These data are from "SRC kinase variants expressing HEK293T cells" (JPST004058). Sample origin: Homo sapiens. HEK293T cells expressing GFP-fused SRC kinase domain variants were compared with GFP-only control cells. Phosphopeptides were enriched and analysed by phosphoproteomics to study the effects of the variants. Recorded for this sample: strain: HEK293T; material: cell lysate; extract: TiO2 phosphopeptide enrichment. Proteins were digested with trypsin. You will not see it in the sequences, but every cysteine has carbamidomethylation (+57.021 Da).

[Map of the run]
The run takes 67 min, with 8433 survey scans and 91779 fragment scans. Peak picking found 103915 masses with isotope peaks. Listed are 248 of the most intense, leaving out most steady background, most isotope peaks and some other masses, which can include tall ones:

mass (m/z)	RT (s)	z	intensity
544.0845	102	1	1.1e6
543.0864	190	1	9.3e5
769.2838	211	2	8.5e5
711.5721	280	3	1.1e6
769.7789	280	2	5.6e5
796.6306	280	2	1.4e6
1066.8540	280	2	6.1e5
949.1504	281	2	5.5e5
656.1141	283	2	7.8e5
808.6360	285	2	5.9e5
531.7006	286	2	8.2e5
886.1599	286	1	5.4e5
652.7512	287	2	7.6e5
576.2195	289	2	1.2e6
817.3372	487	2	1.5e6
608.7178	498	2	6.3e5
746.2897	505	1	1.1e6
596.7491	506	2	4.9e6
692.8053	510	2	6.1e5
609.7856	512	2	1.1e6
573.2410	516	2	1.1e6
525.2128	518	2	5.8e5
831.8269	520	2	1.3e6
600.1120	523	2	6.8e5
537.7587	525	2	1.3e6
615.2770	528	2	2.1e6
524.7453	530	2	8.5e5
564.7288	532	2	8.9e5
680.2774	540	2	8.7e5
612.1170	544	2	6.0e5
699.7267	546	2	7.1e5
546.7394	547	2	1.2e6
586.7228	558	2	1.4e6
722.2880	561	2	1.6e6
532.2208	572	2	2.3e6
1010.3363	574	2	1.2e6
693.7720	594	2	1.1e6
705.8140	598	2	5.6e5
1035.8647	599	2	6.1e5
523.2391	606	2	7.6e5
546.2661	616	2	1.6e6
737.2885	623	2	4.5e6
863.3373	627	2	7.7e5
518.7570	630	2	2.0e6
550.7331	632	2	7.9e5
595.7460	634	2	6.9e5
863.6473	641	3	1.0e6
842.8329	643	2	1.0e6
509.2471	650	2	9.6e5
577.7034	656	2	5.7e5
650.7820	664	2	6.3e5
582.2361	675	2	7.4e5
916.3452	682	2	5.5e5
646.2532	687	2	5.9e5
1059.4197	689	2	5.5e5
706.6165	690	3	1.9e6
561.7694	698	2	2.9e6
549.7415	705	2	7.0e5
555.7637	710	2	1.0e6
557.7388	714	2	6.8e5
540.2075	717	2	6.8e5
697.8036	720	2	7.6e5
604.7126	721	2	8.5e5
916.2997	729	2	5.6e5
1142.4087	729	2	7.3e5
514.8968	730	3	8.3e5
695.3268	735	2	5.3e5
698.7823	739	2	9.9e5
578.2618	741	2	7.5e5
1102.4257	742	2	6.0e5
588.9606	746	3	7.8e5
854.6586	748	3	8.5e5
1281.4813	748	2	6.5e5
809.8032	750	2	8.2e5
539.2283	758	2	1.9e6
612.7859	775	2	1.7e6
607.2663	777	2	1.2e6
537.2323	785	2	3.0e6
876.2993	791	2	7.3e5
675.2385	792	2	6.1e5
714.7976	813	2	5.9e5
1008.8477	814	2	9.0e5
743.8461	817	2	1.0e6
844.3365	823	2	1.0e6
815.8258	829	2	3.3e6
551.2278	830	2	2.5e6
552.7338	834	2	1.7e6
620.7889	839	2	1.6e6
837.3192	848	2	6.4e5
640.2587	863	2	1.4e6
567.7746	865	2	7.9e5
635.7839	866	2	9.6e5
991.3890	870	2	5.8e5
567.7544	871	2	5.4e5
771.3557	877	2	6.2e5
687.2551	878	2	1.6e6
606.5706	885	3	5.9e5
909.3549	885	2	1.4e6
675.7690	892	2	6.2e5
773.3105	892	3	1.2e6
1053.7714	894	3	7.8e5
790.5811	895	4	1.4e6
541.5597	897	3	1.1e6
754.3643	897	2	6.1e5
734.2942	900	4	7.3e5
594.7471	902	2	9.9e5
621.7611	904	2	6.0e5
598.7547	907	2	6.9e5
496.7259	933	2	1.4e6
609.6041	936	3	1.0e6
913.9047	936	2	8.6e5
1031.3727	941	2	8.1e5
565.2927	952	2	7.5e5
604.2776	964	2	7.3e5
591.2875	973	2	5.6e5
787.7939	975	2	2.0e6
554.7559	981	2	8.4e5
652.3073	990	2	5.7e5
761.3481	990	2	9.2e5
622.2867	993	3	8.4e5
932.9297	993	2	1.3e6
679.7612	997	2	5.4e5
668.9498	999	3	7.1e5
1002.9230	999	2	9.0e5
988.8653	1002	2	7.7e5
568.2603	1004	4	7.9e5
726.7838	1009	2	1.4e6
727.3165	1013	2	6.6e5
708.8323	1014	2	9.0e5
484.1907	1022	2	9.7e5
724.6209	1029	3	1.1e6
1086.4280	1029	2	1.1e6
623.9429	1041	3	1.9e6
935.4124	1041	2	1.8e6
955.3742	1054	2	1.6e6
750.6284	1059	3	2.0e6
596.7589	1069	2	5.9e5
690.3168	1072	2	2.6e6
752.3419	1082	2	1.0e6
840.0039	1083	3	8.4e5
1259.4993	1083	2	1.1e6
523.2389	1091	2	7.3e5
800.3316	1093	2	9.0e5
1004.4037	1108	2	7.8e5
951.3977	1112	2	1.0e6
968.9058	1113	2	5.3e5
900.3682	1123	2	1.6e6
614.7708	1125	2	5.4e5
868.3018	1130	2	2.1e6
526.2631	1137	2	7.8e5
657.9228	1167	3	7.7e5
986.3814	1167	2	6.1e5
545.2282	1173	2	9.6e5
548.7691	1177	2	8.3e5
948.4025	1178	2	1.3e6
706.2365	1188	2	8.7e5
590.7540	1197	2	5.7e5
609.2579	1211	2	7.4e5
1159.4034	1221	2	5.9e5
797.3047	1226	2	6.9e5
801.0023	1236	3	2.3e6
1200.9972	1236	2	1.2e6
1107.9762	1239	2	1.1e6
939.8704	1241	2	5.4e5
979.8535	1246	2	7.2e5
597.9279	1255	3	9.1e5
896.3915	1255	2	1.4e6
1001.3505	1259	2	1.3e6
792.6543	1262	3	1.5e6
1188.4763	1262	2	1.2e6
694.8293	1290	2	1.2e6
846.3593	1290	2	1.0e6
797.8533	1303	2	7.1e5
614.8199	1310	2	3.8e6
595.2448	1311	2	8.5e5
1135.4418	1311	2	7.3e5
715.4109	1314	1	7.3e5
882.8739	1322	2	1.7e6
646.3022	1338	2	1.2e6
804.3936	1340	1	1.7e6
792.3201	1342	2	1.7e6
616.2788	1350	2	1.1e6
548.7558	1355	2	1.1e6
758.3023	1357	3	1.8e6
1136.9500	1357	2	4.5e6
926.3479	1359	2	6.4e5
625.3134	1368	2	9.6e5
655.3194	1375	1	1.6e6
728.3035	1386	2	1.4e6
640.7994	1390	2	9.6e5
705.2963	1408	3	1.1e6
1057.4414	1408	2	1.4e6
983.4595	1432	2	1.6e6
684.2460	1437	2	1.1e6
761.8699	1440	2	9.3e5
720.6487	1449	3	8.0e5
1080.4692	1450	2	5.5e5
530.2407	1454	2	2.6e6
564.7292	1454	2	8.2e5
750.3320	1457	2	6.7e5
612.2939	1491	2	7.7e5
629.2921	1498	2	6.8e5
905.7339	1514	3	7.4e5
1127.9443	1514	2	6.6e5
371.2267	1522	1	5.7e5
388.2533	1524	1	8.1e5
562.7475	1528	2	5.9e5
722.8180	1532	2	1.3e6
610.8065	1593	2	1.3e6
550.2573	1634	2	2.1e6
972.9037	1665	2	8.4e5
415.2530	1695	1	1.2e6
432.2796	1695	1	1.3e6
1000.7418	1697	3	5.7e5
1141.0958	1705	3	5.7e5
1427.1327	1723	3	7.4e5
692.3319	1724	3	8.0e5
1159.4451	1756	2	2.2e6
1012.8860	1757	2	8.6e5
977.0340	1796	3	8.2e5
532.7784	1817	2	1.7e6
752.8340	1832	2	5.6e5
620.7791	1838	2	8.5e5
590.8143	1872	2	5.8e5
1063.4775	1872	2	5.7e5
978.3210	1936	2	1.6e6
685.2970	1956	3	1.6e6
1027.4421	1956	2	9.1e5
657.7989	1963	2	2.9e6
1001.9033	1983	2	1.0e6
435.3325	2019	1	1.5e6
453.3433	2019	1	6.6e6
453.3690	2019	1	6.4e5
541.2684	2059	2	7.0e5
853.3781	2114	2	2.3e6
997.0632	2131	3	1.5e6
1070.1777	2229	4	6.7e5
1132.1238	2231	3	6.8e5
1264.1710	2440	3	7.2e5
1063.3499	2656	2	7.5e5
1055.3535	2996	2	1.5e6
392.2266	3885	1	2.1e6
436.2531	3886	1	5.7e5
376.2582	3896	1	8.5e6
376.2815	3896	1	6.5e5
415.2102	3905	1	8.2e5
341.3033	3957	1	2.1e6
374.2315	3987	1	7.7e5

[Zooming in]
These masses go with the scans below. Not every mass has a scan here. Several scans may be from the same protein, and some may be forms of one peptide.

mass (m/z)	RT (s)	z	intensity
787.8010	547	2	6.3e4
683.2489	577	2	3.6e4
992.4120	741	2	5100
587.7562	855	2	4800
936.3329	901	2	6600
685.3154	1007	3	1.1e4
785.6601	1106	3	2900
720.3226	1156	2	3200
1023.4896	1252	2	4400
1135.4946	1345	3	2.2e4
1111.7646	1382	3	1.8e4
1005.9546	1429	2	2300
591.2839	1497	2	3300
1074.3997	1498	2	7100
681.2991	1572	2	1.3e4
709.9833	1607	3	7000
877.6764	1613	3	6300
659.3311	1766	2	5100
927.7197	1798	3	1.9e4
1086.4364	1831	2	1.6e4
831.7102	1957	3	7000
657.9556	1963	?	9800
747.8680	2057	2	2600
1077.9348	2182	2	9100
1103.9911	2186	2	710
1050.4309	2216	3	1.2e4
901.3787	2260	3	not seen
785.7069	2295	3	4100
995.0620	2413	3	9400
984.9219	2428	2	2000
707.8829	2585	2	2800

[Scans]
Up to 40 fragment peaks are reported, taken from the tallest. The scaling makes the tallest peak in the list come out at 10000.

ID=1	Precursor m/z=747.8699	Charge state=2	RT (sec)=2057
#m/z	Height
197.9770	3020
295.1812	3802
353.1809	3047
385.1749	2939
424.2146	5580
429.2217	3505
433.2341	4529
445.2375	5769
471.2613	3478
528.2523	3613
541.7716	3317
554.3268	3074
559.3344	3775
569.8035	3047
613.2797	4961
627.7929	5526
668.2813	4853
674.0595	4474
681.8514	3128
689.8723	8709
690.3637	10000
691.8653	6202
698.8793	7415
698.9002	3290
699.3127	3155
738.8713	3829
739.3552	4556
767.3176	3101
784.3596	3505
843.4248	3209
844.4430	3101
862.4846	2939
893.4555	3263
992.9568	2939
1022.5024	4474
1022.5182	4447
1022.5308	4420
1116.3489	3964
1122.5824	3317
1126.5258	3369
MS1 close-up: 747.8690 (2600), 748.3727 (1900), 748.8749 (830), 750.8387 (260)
Sequence: QLQALS(+79.97)SELAQAR
Probability: 45%
Could also be: QLQALSS(+79.97)ELAQAR, probability 15%; other, probability 40%
Source protein: Radixin (RDX, P35241), if the peptide is right
Ion assignments (first sequence):
ion	m/z
b3-NH3	353.1809
b4-NH3	424.2146
b5	554.3268
precursor-H3PO4^2	698.8793
precursor-H2O^2	738.8713
precursor-NH3^2	739.3552
y8-H3PO4	843.4248

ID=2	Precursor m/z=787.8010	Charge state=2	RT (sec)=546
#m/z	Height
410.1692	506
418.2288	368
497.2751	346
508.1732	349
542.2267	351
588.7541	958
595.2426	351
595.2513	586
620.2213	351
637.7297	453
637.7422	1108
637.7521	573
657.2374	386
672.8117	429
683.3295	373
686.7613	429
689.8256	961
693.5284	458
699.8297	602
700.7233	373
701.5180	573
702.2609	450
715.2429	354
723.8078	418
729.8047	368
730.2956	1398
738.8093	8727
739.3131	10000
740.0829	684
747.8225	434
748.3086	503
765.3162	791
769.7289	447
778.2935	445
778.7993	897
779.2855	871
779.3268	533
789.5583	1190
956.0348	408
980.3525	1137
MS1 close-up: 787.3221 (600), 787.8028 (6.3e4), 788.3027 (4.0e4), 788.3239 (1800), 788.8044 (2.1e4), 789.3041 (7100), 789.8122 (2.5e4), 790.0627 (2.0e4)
Sequence: GNEPGSDRS(+79.97)PS(+79.97)PSK
Probability: 35%
Could also be: GNEPGSDRS(+79.97)PSPS(+79.97)K, probability 25%; GNEPGS(+79.97)DRSPS(+79.97)PSK, probability 10%; GNEPGS(+79.97)DRSPSPS(+79.97)K, probability 10%; other, probability 20%
Source protein: Regulation of nuclear pre-mRNA domain-containing protein 2 (RPRD2, Q5VT52), if the peptide is right
Ion assignments (first sequence):
ion	m/z
y5-H3PO4	497.2751
b6	542.2267
y11-H3PO4^2	588.7541
y5	595.2513
y11^2	637.7422
b7	657.2374
y12^2	702.2609
precursor-H3PO4^2	738.8093
precursor-H3PO4^2 M+1	739.3131
precursor-H2O^2	778.7993
precursor-NH3^2	779.2855
b9	980.3525

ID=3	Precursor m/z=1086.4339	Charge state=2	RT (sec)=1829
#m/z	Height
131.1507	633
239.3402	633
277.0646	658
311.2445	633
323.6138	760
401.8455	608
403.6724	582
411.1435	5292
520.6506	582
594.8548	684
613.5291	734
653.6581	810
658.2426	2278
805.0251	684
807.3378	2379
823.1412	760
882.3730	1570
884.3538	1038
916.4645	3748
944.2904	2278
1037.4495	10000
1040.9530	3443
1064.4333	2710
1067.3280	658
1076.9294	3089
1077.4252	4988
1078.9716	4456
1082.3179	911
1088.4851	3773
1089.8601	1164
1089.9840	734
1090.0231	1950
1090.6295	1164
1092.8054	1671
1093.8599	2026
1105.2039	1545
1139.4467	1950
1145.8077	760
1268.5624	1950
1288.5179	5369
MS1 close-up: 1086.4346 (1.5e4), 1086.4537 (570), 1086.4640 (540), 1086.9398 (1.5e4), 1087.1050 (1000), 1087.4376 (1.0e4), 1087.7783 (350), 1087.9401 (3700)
Sequence: (-17.03)-QPSDGMERPSSLMDS(+79.97)SQEK
Probability: 35%
Could also be: (-17.03)-QPSDGMERPSSLMDSS(+79.97)QEK, probability 25%; other, probability 40%
Source protein: Regulation of nuclear pre-mRNA domain-containing protein 2 (RPRD2, Q5VT52), if the peptide is right
Ion assignments (first sequence):
ion	m/z
b4	411.1435
y5	658.2426
b8	884.3538
precursor-H3PO4^2	1037.4495
precursor-H2O^2	1077.4252
b12	1268.5624
y11	1288.5179

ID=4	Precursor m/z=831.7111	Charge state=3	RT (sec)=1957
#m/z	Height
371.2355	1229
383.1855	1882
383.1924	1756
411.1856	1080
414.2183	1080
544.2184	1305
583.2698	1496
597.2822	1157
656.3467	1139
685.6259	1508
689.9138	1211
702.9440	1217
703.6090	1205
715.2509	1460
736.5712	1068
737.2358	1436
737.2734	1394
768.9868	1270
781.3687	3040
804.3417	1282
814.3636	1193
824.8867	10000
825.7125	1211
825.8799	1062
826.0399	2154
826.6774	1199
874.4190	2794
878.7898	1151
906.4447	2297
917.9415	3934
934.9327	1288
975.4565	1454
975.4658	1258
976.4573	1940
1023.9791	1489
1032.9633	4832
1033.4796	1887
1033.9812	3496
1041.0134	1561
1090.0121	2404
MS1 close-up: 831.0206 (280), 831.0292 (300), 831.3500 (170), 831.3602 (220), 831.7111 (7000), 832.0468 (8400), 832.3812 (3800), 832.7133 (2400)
Sequence: EDALDDSVSSSSVHASPLASS(+79.97)PVR
Probability: 65%
Could also be: EDALDDSVSSSSVHASPLAS(+79.97)SPVR, probability 20%; other, probability 15%
Source protein: E3 SUMO-protein ligase RanBP2 (RANBP2, P49792) (or a close relative)
Ion assignments (first sequence):
ion	m/z
y3	371.2355
b4-H2O	411.1856
b5	544.2184
y15^2	781.3687
y16^2	824.8867
precursor-H2O^3	825.7125
precursor-NH3^3	826.0399
y17^2	874.4190
y8	906.4447
y18^2	917.9415
b19^2	934.9327
y19^2	975.4565
y9-H2O	975.4658
y9-NH3	976.4573
y20-H2O^2	1023.9791
y20^2	1032.9633

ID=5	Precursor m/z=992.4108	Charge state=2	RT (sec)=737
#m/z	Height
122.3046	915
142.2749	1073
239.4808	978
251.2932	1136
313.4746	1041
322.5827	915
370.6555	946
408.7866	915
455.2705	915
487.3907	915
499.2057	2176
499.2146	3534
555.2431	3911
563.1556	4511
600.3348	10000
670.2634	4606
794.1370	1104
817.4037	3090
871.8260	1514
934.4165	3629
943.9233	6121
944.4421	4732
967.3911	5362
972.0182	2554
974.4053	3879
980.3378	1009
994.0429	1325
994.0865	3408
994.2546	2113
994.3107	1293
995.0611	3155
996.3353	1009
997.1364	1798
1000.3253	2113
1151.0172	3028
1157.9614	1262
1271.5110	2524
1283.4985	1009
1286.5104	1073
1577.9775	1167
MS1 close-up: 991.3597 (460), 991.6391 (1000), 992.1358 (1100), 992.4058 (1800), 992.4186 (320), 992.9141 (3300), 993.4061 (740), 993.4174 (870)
Sequence: THCVGDSQSSASS(+79.97)PPATSK
Probability: 25%
Could also be: THCVGDSQSS(+79.97)ASSPPATSK, probability 10%; THCVGDSQS(+79.97)SASSPPATSK, probability 10%; THCVGDSQSSAS(+79.97)SPPATSK, probability 5%; other, probability 50%
Source protein: Zinc finger protein 335 (ZNF335, Q9H4Z2), if the peptide is right
Ion assignments (first sequence):
ion	m/z
b5	555.2431
y6	600.3348
b6	670.2634
b13-H3PO4	1286.5104

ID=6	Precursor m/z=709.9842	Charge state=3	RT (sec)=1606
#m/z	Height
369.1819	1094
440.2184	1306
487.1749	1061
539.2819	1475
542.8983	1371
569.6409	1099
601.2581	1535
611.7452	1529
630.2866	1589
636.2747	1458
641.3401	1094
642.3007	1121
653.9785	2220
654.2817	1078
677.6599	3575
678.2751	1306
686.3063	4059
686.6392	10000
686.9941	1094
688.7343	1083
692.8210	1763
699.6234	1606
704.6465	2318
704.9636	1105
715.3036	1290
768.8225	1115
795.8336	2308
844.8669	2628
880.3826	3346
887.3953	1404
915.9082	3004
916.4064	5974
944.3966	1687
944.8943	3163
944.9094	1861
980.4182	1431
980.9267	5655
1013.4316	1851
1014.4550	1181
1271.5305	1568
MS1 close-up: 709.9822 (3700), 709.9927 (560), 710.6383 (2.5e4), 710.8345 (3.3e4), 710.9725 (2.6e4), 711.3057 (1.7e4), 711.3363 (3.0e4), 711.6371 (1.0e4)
Sequence: APEAAVSEDGKSDDELLS(+79.97)SK
Probability: 35%
Could also be: APEAAVSEDGKSDDELLSS(+79.97)K, probability 25%; APEAAVSEDGKS(+79.97)DDELLSSK, probability 20%; other, probability 20%
Source protein: Neuron navigator 1 (NAV1, Q8NEY1)
Ion assignments (first sequence):
ion	m/z
b4	369.1819
b5	440.2184
b6	539.2819
b14-NH3^2	678.2751
y19^3	686.3063
y15^2	844.8669
y16^2	880.3826
y17^2	915.9082
y17^2 M+1	916.4064
y18^2	980.4182

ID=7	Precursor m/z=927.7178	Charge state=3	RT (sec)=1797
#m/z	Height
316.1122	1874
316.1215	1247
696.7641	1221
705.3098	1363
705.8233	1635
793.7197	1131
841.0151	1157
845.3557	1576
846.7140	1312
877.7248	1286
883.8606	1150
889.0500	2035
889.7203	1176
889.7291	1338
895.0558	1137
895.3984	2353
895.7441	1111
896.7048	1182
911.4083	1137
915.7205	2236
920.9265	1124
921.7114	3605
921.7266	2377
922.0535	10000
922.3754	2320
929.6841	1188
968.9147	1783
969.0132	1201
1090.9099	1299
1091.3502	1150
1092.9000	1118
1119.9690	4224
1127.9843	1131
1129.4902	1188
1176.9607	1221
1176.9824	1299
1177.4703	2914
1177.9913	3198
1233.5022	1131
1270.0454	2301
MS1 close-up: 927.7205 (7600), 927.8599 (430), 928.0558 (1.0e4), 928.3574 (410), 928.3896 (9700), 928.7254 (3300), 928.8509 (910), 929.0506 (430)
Sequence: no confident match

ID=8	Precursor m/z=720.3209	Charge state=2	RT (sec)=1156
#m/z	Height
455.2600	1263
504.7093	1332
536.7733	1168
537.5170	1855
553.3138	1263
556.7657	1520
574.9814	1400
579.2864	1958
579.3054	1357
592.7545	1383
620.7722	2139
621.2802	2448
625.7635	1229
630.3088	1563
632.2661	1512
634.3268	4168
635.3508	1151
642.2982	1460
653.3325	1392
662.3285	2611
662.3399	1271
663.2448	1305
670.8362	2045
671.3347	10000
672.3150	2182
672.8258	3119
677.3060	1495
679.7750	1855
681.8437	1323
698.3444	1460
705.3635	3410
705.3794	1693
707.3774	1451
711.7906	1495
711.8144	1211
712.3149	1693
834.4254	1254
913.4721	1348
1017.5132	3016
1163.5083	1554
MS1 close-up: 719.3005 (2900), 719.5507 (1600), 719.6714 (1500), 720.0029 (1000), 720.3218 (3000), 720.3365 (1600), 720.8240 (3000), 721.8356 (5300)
Sequence: SPAS(+79.97)PSQAPYAQR
Probability: 80%
Could also be: S(+79.97)PASPSQAPYAQR, probability 10%
Source protein: Cytoplasmic polyadenylation element-binding protein 3 (CPEB3, Q8NE35)
Ion assignments (first sequence):
ion	m/z
y11-H3PO4^2	579.2864
y10^2	592.7545
y5	634.3268
precursor-H3PO4^2	671.3347
y6	705.3635
precursor-NH3^2	711.8144
precursor-NH3^2 M+1	712.3149
y9	1017.5132

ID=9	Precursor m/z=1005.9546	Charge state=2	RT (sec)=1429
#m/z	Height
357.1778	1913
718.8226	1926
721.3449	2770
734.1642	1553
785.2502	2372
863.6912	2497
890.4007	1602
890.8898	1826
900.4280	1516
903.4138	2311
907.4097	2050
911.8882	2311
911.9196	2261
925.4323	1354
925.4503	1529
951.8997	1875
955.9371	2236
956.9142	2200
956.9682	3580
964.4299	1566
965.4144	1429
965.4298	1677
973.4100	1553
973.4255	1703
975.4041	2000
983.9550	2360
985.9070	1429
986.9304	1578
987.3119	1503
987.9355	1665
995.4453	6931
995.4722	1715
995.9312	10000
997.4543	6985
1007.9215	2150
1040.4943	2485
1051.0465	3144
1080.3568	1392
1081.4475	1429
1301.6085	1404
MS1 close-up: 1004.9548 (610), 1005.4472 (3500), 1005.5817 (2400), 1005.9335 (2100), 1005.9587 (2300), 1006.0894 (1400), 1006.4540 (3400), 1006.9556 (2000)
Sequence: not identified

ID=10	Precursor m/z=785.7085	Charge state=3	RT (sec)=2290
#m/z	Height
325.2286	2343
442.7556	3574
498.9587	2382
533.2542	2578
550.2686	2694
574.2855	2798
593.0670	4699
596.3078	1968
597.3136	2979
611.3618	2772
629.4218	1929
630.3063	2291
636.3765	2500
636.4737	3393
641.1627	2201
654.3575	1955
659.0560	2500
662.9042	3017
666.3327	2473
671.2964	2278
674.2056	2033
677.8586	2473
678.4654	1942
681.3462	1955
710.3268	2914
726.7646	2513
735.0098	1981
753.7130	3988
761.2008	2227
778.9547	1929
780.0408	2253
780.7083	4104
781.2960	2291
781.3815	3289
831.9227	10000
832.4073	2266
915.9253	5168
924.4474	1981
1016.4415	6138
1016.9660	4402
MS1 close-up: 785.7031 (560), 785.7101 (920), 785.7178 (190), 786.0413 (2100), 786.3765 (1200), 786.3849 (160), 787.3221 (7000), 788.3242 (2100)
Sequence: LPISDS(+79.97)PPDTQEIHVIEQEK
Probability: 55%
Could also be: LPIS(+79.97)DSPPDTQEIHVIEQEK, probability 5%; other, probability 40%
Source protein: Protein ELYS (AHCTF1, Q8WYP5), if the peptide is right
Ion assignments (first sequence):
ion	m/z
y4	533.2542
precursor-NH3^3	780.0408
y14^2	831.9227
y17^2	1016.4415

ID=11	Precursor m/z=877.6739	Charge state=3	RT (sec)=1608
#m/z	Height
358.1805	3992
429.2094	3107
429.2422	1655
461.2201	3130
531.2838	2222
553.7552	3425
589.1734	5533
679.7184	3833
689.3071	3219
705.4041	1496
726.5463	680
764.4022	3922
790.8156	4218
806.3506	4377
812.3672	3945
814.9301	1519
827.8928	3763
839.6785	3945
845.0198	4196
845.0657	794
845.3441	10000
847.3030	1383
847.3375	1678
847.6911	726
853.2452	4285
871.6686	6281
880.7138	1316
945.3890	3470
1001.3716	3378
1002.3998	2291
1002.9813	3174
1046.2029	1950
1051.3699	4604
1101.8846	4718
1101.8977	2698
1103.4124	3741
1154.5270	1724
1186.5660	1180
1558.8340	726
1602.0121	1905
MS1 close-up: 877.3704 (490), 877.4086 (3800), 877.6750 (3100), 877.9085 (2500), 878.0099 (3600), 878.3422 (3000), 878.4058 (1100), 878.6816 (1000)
Sequence: DSLITPHVS(+79.97)RS(+79.97)S(+79.97)TPRES(+79.97)PCGK
Probability: 5%
Could also be: DSLIT(+79.97)PHVSRS(+79.97)S(+79.97)TPRES(+79.97)PCGK, probability 5%; DSLITPHVS(+79.97)RS(+79.97)ST(+79.97)PRES(+79.97)PCGK, probability 5%; DSLIT(+79.97)PHVS(+79.97)RS(+79.97)STPRES(+79.97)PCGK, probability 5%; other, probability 80%
Source protein: E3 SUMO-protein ligase RanBP2 (RANBP2, P49792) (or a close relative), if the peptide is right
Ion assignments (first sequence):
ion	m/z
b4	429.2422
y4	461.2201
b7	764.4022
precursor-H3PO4^3	845.0198
precursor-H2O^3	871.6686
b16^2	1002.3998
y16^2	1051.3699
y17^2	1101.8977
b10	1186.5660

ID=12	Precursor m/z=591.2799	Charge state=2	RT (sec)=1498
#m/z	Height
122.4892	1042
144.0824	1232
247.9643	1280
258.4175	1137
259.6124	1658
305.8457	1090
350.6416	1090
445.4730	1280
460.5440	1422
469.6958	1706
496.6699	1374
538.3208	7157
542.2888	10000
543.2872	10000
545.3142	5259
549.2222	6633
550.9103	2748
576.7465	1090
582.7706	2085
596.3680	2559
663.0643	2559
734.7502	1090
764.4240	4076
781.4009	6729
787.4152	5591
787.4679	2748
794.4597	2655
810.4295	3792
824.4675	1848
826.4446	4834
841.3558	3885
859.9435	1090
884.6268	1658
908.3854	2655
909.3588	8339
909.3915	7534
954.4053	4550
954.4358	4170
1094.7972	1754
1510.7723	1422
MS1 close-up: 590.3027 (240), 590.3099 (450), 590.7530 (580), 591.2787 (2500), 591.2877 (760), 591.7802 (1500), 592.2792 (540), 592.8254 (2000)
Sequence: RAS(+79.97)PGMIDVR
Probability: 90%
Source protein: Kinesin-like protein KIF7 (KIF7, Q2M1P5)
Ion assignments:
ion	m/z
precursor-H3PO4^2	542.2888
b5	549.2222
precursor-NH3^2	582.7706
y7	787.4152
b8	908.3854
y8	954.4053

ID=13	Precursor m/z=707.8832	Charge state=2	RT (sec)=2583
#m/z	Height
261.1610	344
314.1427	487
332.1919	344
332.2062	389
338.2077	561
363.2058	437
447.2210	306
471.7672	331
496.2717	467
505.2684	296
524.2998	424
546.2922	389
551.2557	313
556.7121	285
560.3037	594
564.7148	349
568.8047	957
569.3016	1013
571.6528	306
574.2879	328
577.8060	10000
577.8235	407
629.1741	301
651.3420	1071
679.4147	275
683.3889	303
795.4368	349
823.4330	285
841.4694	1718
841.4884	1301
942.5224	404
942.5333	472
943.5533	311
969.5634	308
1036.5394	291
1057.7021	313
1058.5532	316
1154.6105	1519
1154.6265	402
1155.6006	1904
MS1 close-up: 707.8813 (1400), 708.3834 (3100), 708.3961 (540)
Sequence: LFPDTPLALDANK
Probability: 99%
Source protein: Interleukin enhancer-binding factor 3 (ILF3, Q12906)
Ion assignments:
ion	m/z
b2	261.1610
y3	332.1919
y4	447.2210
y9^2	471.7672
a5	546.2922
y5	560.3037
y11-H2O^2	568.8047
y11-H2O^2 M+1	569.3016
b5	574.2879
y11^2	577.8060
y12^2	651.3420
y9	942.5224
b11	1154.6105

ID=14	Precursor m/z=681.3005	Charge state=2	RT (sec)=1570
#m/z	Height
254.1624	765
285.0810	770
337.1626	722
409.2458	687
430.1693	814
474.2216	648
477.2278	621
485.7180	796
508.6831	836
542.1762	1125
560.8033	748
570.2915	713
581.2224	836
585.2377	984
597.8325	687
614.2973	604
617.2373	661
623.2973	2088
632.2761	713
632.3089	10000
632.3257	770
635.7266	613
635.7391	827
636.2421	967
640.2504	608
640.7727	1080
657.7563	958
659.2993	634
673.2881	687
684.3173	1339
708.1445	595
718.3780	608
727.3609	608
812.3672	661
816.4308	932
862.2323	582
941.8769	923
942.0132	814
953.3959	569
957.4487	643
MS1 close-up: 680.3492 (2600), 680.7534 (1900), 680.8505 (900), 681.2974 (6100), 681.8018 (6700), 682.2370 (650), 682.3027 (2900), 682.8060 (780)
Sequence: S(+79.97)GSSFVHQASFK
Probability: 50%
Could also be: SGS(+79.97)SFVHQASFK, probability 20%; SGSS(+79.97)FVHQASFK, probability 15%
Source protein: E3 SUMO-protein ligase RanBP2 (RANBP2, P49792)
Ion assignments (first sequence):
ion	m/z
internal-HQA	337.1626
b10-H3PO4^2	485.7180
precursor-H3PO4^2	632.3089
b7-H3PO4	684.3173
b8-H3PO4	812.3672
y7	816.4308

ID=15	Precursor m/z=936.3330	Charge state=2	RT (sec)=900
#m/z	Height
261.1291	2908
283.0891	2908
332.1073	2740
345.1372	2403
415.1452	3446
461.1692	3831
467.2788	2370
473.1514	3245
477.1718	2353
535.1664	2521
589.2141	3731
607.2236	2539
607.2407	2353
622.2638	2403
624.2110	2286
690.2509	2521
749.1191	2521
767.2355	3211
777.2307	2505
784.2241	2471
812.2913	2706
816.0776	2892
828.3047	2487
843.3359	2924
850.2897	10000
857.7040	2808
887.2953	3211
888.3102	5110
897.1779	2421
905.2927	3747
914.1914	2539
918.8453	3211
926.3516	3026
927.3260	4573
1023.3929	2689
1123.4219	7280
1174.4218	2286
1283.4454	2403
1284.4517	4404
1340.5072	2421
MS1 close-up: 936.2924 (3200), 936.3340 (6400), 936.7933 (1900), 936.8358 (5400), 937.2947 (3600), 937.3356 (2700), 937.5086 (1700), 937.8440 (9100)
Sequence: SEDEAGCSSVDEESY(+79.97)K
Probability: 85%
Could also be: SEDEAGCSSVDEES(+79.97)YK, probability 5%
Source protein: Arginine/serine-rich coiled-coil protein 2 (RSRC2, Q7L4I2)
Ion assignments (first sequence):
ion	m/z
b3	332.1073
y3	477.1718
b6	589.2141
y14^2	828.3047
y6	850.2897
b9-H2O	905.2927
precursor-H2O^2	927.3260
y9	1123.4219
y10	1283.4454

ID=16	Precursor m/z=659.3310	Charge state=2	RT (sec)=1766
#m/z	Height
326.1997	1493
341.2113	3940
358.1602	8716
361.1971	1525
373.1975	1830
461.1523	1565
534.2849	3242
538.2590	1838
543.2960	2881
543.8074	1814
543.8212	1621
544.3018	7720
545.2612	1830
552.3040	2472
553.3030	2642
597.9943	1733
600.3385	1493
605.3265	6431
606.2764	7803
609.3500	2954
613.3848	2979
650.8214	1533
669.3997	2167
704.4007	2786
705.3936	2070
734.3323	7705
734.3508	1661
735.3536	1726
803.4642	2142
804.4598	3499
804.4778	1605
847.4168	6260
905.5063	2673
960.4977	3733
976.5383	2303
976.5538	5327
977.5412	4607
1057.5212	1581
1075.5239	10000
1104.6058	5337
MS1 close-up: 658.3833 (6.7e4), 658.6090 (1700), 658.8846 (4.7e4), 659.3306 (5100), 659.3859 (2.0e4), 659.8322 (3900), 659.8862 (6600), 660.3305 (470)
Sequence: IEDLLQSEENK
Probability: 99%
Source protein: Poly(A)-specific ribonuclease PARN (PARN, O95453)
Ion assignments:
ion	m/z
b3	358.1602
y9^2	538.2590
y5	606.2764
precursor-NH3^2	650.8214
y6	734.3323
y7	847.4168
y8	960.4977
y9	1075.5239

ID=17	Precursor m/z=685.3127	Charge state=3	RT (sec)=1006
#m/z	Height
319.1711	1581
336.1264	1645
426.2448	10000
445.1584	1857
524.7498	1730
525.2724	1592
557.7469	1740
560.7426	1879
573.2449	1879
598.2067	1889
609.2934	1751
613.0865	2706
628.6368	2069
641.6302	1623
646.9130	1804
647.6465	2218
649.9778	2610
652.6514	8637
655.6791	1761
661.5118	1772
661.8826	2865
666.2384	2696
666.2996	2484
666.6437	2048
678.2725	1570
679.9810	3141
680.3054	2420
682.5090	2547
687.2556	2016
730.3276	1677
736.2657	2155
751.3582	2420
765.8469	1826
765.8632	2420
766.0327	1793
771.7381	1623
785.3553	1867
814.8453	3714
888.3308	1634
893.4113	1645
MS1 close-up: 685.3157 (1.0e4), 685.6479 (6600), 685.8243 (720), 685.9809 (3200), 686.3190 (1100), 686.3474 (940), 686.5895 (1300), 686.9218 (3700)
Sequence: GGGPQAQS(+79.97)HGEARLSDPPGR
Probability: 35%
Could also be: GGGPQAQSHGEARLS(+79.97)DPPGR, probability 25%; other, probability 40%
Source protein: 7SK snRNA methylphosphate capping enzyme (MEPCE, Q7L2J0), if the peptide is right
Ion assignments (first sequence):
ion	m/z
y4	426.2448
precursor-H3PO4^3	652.6514
y19^3	666.2996
b16-H3PO4^2	765.8632
y14-NH3^2	785.3553
b16^2	814.8453
y16^2	893.4113

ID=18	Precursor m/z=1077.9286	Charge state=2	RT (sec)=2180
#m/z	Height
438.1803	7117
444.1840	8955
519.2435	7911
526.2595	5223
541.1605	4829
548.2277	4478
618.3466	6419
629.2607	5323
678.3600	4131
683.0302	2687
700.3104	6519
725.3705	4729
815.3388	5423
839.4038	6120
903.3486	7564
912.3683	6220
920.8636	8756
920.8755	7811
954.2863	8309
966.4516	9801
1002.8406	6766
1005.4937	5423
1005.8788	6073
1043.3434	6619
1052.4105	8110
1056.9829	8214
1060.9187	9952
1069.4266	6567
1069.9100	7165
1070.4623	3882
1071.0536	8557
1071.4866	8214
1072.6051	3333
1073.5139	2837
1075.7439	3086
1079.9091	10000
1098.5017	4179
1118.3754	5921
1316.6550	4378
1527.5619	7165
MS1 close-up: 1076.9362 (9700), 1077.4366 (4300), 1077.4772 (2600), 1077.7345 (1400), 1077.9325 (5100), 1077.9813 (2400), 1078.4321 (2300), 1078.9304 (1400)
Sequence: WEQGQADY(+79.97)MGADSFDNIK
Probability: 85%
Could also be: other, probability 15%
Source protein: Glycogenin-1 (GYG1, P46976)
Ion assignments:
ion	m/z
b3	444.1840
b5	629.2607
b6	700.3104
b7	815.3388
y9	966.4516
precursor-NH3^2	1069.4266

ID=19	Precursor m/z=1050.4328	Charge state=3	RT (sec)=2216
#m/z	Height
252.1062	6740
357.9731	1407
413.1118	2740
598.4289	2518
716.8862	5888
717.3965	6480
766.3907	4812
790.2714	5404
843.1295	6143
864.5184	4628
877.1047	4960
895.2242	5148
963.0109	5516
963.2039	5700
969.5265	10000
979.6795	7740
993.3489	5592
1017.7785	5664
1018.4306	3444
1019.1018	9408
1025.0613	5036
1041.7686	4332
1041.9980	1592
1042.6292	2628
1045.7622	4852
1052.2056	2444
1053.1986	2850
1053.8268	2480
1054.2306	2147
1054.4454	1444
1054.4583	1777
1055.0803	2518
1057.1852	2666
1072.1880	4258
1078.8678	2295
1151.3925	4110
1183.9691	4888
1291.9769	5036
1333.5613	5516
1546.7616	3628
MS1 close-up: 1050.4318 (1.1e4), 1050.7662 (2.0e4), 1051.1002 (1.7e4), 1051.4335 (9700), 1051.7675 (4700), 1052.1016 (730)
Sequence: NHETDGGS(+79.97)AHGDDDDDGPHFEPVVPLPDK
Probability: 40%
Could also be: NHET(+79.97)DGGSAHGDDDDDGPHFEPVVPLPDK, probability 20%; other, probability 40%
Source protein: E3 SUMO-protein ligase RanBP2 (RANBP2, P49792), if the peptide is right
Ion assignments (first sequence):
ion	m/z
b2	252.1062
y8	864.5184
precursor-H3PO4^3	1017.7785
b20^2	1078.8678
y14	1546.7616

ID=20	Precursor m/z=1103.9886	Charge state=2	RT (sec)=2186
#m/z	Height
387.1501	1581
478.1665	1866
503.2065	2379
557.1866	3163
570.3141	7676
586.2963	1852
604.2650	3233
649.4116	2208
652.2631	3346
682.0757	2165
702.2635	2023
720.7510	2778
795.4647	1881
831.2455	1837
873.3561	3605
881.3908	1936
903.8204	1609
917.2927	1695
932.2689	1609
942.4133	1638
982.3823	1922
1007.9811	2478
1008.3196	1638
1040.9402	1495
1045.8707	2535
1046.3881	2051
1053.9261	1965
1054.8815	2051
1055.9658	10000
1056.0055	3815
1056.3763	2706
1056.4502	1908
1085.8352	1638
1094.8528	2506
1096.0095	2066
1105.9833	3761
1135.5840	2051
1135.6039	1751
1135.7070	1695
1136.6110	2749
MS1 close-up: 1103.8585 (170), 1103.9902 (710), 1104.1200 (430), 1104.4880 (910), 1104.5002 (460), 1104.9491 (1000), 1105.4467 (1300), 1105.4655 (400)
Sequence: AASADSTTEGT(+79.97)PADGFTVLSTK
Probability: 35%
Could also be: AASADSTT(+79.97)EGTPADGFTVLSTK, probability 10%; other, probability 55%
Source protein: Core histone macro-H2A.1 (MACROH2A1, O75367), if the peptide is right
Ion assignments (first sequence):
ion	m/z
b6	503.2065
b7	604.2650
y7	795.4647
b10-H2O	873.3561
y11	1135.6039

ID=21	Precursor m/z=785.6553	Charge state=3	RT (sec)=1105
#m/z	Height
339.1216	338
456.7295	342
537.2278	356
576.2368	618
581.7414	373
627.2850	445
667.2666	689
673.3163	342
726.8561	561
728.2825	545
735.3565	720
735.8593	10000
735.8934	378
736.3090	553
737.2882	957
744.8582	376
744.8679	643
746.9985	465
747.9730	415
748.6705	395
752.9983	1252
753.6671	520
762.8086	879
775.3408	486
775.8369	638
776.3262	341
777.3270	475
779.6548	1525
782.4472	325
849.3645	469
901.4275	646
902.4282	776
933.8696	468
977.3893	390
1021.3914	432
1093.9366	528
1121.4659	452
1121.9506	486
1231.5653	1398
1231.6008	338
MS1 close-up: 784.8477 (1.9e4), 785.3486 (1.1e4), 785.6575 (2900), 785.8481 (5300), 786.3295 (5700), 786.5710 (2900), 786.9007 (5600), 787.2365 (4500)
Sequence: LGSGSSAAS(+79.97)EEEEEEEEPPRR
Probability: 60%
Could also be: other, probability 40%
Source protein: Kinesin-like protein KIF7 (KIF7, Q2M1P5), if the peptide is right
Ion assignments:
ion	m/z
y7^2	456.7295
precursor-H3PO4^3	752.9983
precursor-H2O^3	779.6548
y14-H3PO4^2	849.3645
y15^2	933.8696
y16^2	977.3893

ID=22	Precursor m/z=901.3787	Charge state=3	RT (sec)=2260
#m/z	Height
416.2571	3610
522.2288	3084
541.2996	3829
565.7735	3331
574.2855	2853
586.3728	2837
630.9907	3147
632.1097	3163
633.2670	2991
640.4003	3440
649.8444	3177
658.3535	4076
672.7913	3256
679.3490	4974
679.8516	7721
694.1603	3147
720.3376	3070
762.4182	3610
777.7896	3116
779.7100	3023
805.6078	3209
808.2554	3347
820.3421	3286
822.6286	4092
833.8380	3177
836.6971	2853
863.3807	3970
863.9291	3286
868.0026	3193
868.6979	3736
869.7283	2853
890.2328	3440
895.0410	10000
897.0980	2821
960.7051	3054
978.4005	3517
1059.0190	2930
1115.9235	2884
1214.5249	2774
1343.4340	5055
Sequence: unidentified

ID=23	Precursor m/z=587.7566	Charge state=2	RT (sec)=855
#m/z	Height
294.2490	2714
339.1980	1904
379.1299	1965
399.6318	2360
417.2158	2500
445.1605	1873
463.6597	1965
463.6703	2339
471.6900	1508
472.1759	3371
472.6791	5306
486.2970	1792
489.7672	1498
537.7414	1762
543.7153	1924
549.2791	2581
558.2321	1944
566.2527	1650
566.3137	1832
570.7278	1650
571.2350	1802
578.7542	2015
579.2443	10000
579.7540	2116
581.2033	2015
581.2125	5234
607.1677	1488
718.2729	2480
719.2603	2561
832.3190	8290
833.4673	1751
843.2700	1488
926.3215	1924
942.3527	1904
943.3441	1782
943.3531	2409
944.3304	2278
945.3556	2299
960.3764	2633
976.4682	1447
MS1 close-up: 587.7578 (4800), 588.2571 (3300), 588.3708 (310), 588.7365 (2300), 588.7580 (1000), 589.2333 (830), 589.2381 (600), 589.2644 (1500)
Sequence: TLQNHY(+79.97)YR
Probability: 60%
Could also be: TLQNHYY(+79.97)R, probability 40%
Source protein: Poly(A)-specific ribonuclease PARN (PARN, O95453)
Ion assignments (first sequence):
ion	m/z
y6-NH3^2	472.1759
precursor-H2O^2	578.7542
precursor-NH3^2	579.2443
y3	581.2125
y4	718.2729
y5	832.3190
y6-NH3	943.3441
y6	960.3764

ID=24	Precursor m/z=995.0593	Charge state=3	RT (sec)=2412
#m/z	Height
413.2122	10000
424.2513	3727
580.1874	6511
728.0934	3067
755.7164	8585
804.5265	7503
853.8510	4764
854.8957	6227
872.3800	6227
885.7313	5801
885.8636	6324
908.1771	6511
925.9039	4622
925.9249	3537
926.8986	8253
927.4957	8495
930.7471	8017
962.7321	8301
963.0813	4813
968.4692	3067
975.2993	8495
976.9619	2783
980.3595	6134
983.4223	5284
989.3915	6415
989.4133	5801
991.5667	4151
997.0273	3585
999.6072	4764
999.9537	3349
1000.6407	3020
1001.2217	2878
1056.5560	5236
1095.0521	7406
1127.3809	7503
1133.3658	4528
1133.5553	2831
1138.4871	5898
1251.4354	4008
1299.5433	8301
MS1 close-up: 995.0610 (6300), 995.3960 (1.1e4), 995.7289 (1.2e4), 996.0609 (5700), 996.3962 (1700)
Sequence: DDDAY(+79.97)KTEDS(+79.97)DDIHFEPVVQMPEK
Probability: 50%
Could also be: DDDAYKT(+79.97)EDS(+79.97)DDIHFEPVVQMPEK, probability 5%; other, probability 45%
Source protein: E3 SUMO-protein ligase RanBP2 (RANBP2, P49792) (or a close relative), if the peptide is right
Ion assignments (first sequence):
ion	m/z
y15^2	925.9039
y8	927.4957
y16^2	983.4223
precursor-NH3^3	989.3915
b9	1133.3658

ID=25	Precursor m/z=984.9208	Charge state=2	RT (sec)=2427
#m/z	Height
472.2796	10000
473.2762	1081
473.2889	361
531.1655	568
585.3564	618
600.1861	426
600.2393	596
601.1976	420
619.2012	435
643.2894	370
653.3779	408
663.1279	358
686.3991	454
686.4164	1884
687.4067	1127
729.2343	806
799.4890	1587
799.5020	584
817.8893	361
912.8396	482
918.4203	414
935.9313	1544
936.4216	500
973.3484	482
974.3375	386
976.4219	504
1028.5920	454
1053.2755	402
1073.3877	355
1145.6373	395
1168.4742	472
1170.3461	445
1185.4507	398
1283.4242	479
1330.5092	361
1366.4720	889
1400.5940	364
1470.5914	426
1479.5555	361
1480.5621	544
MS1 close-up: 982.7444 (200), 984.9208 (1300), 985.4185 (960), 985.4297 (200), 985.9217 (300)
Sequence: GDDQDS(+79.97)EDEVLTIPEVK
Probability: 90%
Source protein: Cation-independent mannose-6-phosphate receptor (IGF2R, P11717)
Ion assignments:
ion	m/z
y4	472.2796
b5	531.1655
y5	585.3564
b6-H3PO4	600.1861
y6	686.4164
b7-H3PO4	729.2343
y7	799.4890
precursor-H3PO4^2	935.9313
b9-H2O	1053.2755
b10	1170.3461
b11-H3PO4	1185.4507
b11	1283.4242
b12-H2O	1366.4720
b13-H2O	1479.5555
b13-H2O M+1	1480.5621

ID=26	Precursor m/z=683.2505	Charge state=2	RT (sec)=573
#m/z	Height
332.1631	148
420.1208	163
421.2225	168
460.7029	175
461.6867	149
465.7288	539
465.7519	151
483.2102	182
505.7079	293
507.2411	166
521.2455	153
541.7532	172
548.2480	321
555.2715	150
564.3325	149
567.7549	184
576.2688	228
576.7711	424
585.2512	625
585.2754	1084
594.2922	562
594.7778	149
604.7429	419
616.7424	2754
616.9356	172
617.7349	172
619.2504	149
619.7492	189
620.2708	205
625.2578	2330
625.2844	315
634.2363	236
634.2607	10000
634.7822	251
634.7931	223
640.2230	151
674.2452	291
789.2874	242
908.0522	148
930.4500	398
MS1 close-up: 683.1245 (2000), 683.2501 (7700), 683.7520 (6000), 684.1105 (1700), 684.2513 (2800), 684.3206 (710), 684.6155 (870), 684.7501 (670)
Sequence: S(+79.97)ST(+79.97)PRESPCGK
Probability: 65%
Could also be: SS(+79.97)T(+79.97)PRESPCGK, probability 15%; S(+79.97)S(+79.97)TPRESPCGK, probability 5%
Source protein: E3 SUMO-protein ligase RanBP2 (RANBP2, P49792) (or a close relative)
Ion assignments (first sequence):
ion	m/z
y8^2	465.7288
y9-H3PO4^2	507.2411
y5	548.2480
precursor-H3PO4^2	634.2607
precursor-H2O^2	674.2452
y8	930.4500

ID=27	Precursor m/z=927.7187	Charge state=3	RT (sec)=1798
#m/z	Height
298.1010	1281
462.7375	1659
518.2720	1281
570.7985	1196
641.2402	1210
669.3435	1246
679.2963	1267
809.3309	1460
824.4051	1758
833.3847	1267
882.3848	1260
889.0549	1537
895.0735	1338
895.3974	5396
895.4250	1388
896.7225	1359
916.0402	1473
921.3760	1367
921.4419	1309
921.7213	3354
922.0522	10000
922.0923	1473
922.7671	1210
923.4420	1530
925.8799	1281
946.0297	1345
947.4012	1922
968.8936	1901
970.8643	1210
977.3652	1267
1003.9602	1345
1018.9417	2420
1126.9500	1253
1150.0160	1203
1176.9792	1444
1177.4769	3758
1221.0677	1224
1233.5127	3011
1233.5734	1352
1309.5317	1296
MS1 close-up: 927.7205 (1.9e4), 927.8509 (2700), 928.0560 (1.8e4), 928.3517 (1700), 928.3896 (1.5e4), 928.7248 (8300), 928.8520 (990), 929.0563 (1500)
Sequence: EDALDDSVSSSS(+79.97)VHAS(+79.97)PLASS(+79.97)PVRK
Probability: 10%
Could also be: EDALDDSVS(+79.97)SSSVHAS(+79.97)PLASS(+79.97)PVRK, probability 5%; EDALDDSVSS(+79.97)SSVHAS(+79.97)PLASS(+79.97)PVRK, probability 5%; EDALDDSVSSS(+79.97)SVHAS(+79.97)PLASS(+79.97)PVRK, probability 5%; other, probability 75%
Source protein: E3 SUMO-protein ligase RanBP2 (RANBP2, P49792) (or a close relative), if the peptide is right
Ion assignments (first sequence):
ion	m/z
b3-H2O	298.1010
b6-H2O	641.2402
y7	824.4051
precursor-H3PO4^3	895.0735
precursor-H2O^3	921.7213
precursor-NH3^3	922.0522
y17^2	968.8936
y21^2	1176.9792
y21^2 M+1	1177.4769
y22^2	1233.5127
b24-NH3^2	1309.5317

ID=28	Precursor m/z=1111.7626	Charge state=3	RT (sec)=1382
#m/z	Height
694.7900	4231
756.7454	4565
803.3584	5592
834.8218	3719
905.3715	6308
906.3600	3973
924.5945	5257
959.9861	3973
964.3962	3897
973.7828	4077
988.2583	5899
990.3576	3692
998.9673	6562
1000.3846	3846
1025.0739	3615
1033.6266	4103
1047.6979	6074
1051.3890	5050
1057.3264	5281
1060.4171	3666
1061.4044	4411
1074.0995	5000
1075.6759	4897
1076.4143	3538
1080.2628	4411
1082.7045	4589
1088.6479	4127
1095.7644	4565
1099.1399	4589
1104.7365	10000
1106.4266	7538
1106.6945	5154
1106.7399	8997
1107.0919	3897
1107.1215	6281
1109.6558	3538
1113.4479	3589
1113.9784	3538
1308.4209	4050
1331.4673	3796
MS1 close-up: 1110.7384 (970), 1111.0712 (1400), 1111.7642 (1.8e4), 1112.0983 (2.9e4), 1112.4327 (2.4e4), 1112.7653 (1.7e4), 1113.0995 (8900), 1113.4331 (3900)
Sequence: GYNHGQGSYSYSNSY(+79.97)NSPGGGGGSDYNYESK
Probability: 15%
Could also be: GYNHGQGSYSY(+79.97)SNSYNSPGGGGGSDYNYESK, probability 15%; GYNHGQGSY(+79.97)SYSNSYNSPGGGGGSDYNYESK, probability 5%; other, probability 65%
Source protein: Interleukin enhancer-binding factor 3 (ILF3, Q12906), if the peptide is right
Ion assignments (first sequence):
ion	m/z
y6	803.3584
b9	964.3962
y28^3	1000.3846
y20-H2O^2	1051.3890
y20^2	1060.4171

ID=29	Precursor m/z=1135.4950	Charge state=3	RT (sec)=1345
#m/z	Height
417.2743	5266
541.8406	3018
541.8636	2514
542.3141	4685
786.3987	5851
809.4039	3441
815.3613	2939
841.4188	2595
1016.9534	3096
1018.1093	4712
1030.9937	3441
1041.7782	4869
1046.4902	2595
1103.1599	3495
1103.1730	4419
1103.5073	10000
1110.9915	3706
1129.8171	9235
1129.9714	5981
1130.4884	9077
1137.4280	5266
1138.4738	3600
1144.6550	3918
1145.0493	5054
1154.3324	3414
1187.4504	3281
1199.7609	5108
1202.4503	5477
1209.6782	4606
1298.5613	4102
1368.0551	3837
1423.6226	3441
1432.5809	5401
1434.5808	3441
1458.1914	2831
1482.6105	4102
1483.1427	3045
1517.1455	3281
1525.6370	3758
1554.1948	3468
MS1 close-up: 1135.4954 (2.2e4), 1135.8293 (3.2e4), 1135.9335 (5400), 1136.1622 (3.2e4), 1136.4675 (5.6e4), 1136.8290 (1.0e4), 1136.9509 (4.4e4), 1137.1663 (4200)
Sequence: NAVASVQNGPGGGPSSSSIGSASKSDES(+79.97)STEETDK
Probability: 20%
Could also be: NAVASVQNGPGGGPSSSSIGSASKSDESS(+79.97)TEETDK, probability 15%; NAVASVQNGPGGGPSSSSIGSASKS(+79.97)DESSTEETDK, probability 5%; other, probability 60%
Source protein: THO complex subunit 2 (THOC2, Q8NI27), if the peptide is right
Ion assignments (first sequence):
ion	m/z
b9	841.4188
precursor-NH3^3	1129.8171
b28^2	1298.5613
y28^2	1368.0551

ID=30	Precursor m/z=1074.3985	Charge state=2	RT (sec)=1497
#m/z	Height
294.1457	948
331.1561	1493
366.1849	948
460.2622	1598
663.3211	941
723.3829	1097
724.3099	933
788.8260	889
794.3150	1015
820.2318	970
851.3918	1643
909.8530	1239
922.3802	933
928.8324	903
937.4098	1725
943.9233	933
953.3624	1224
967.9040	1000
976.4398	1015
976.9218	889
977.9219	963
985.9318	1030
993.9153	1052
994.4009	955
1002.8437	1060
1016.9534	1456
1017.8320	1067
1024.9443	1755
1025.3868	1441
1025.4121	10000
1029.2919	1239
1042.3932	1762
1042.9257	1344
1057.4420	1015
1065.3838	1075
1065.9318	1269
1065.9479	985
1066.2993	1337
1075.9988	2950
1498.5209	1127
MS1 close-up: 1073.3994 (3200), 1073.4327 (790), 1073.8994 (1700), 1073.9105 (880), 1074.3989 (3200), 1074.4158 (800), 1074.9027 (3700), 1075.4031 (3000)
Sequence: NDREY(+79.97)DS(+79.97)GDTDEIIAM(+15.99)K
Probability: 40%
Could also be: NDREY(+79.97)DSGDT(+79.97)DEIIAM(+15.99)K, probability 15%; NDREYDS(+79.97)GDT(+79.97)DEIIAM(+15.99)K, probability 5%; other, probability 40%
Source protein: Nucleolar protein 8 (NOL8, Q76FK4), if the peptide is right
Ion assignments (first sequence):
ion	m/z
y2	294.1457
y4-H2O	460.2622
precursor-H3PO4^2	1025.4121
precursor-CH4SO^2	1042.3932
precursor-H2O^2	1065.3838

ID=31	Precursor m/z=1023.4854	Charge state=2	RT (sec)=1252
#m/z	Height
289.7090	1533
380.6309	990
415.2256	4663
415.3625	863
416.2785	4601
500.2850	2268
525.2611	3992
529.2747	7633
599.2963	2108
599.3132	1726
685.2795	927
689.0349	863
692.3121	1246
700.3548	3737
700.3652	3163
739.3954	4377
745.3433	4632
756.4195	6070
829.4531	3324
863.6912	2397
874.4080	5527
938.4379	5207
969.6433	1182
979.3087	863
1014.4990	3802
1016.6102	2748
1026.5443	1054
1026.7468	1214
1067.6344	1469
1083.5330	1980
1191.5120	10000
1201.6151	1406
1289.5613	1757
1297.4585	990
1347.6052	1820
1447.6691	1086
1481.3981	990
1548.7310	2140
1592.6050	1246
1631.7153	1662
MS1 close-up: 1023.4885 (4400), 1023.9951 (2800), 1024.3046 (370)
Sequence: GIQQATTGVSQETSENPGNK
Probability: 90%
Source protein: Glucocorticoid receptor (NR3C1, P04150)
Ion assignments:
ion	m/z
y4	415.2256
y5	529.2747
b6	599.3132
b7	700.3652
y7	745.3433
y17^2	874.4080
y18^2	938.4379
precursor-H2O^2	1014.4990
y14	1447.6691
y15	1548.7310

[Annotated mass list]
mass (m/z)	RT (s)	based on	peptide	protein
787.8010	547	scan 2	GNEPGSDRS(+79.97)PS(+79.97)PSK (only a guess)	RPRD2, if the peptide is right
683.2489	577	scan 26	S(+79.97)ST(+79.97)PRESPCGK (site uncertain)	RANBP2 (or a close relative)
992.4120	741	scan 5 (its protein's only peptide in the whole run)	THCVGDSQSSASS(+79.97)PPATSK (only a guess)	ZNF335, if the peptide is right (rests on one peptide)
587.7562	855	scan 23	TLQNHY(+79.97)YR (site uncertain)	PARN
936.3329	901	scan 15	SEDEAGCSSVDEESY(+79.97)K (site uncertain)	RSRC2
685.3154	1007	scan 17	GGGPQAQS(+79.97)HGEARLSDPPGR (only a guess)	MEPCE, if the peptide is right
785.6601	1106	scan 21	LGSGSSAAS(+79.97)EEEEEEEEPPRR (uncertain)	KIF7, if the peptide is right
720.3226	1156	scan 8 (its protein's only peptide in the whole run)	SPAS(+79.97)PSQAPYAQR (site uncertain)	CPEB3 (rests on one peptide)
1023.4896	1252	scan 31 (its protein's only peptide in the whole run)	GIQQATTGVSQETSENPGNK	NR3C1 (rests on one peptide)
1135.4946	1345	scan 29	NAVASVQNGPGGGPSSSSIGSASKSDES(+79.97)STEETDK (only a guess)	THOC2, if the peptide is right
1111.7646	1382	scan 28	GYNHGQGSYSYSNSY(+79.97)NSPGGGGGSDYNYESK (only a guess)	ILF3, if the peptide is right
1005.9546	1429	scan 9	no label	-
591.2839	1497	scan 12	RAS(+79.97)PGMIDVR	KIF7
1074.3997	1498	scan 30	NDREY(+79.97)DS(+79.97)GDTDEIIAM(+15.99)K (only a guess)	NOL8, if the peptide is right
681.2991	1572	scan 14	S(+79.97)GSSFVHQASFK (site uncertain)	RANBP2
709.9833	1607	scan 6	APEAAVSEDGKSDDELLS(+79.97)SK (site uncertain)	NAV1
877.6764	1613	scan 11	DSLITPHVS(+79.97)RS(+79.97)S(+79.97)TPRES(+79.97)PCGK (only a guess)	RANBP2 (or a close relative), if the peptide is right
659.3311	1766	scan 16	IEDLLQSEENK	PARN
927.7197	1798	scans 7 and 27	EDALDDSVSSSS(+79.97)VHAS(+79.97)PLASS(+79.97)PVRK (only a guess)	RANBP2 (or a close relative), if the peptide is right
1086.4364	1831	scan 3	(-17.03)-QPSDGMERPSSLMDS(+79.97)SQEK (only a guess)	RPRD2, if the peptide is right
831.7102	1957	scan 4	EDALDDSVSSSSVHASPLASS(+79.97)PVR (site uncertain)	RANBP2 (or a close relative)
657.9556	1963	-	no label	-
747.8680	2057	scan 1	QLQALS(+79.97)SELAQAR (only a guess)	RDX, if the peptide is right
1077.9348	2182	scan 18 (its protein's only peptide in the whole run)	WEQGQADY(+79.97)MGADSFDNIK	GYG1 (rests on one peptide)
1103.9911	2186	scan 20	AASADSTTEGT(+79.97)PADGFTVLSTK (only a guess)	MACROH2A1, if the peptide is right
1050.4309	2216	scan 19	NHETDGGS(+79.97)AHGDDDDDGPHFEPVVPLPDK (only a guess)	RANBP2, if the peptide is right
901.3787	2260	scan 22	no label	-
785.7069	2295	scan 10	LPISDS(+79.97)PPDTQEIHVIEQEK (uncertain)	AHCTF1, if the peptide is right
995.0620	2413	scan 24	DDDAY(+79.97)KTEDS(+79.97)DDIHFEPVVQMPEK (uncertain)	RANBP2 (or a close relative), if the peptide is right
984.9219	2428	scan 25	GDDQDS(+79.97)EDEVLTIPEVK	IGF2R
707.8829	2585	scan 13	LFPDTPLALDANK	ILF3

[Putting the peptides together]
- Scans 4, 14 and 26: 3 peptides of E3 SUMO-protein ligase RanBP2 (RANBP2, P49792). These scans cover residues 1447-1458, 2231-2254 and 2456-2466 of its 3224 residues. 2 of the peptides could also come from a close relative. Scans 11, 19, 24 and 27 may belong here too.
- Scans 16 and 23: 2 peptides of Poly(A)-specific ribonuclease PARN (PARN, O95453). These scans cover residues 188-198 and 547-554 of its 639 residues.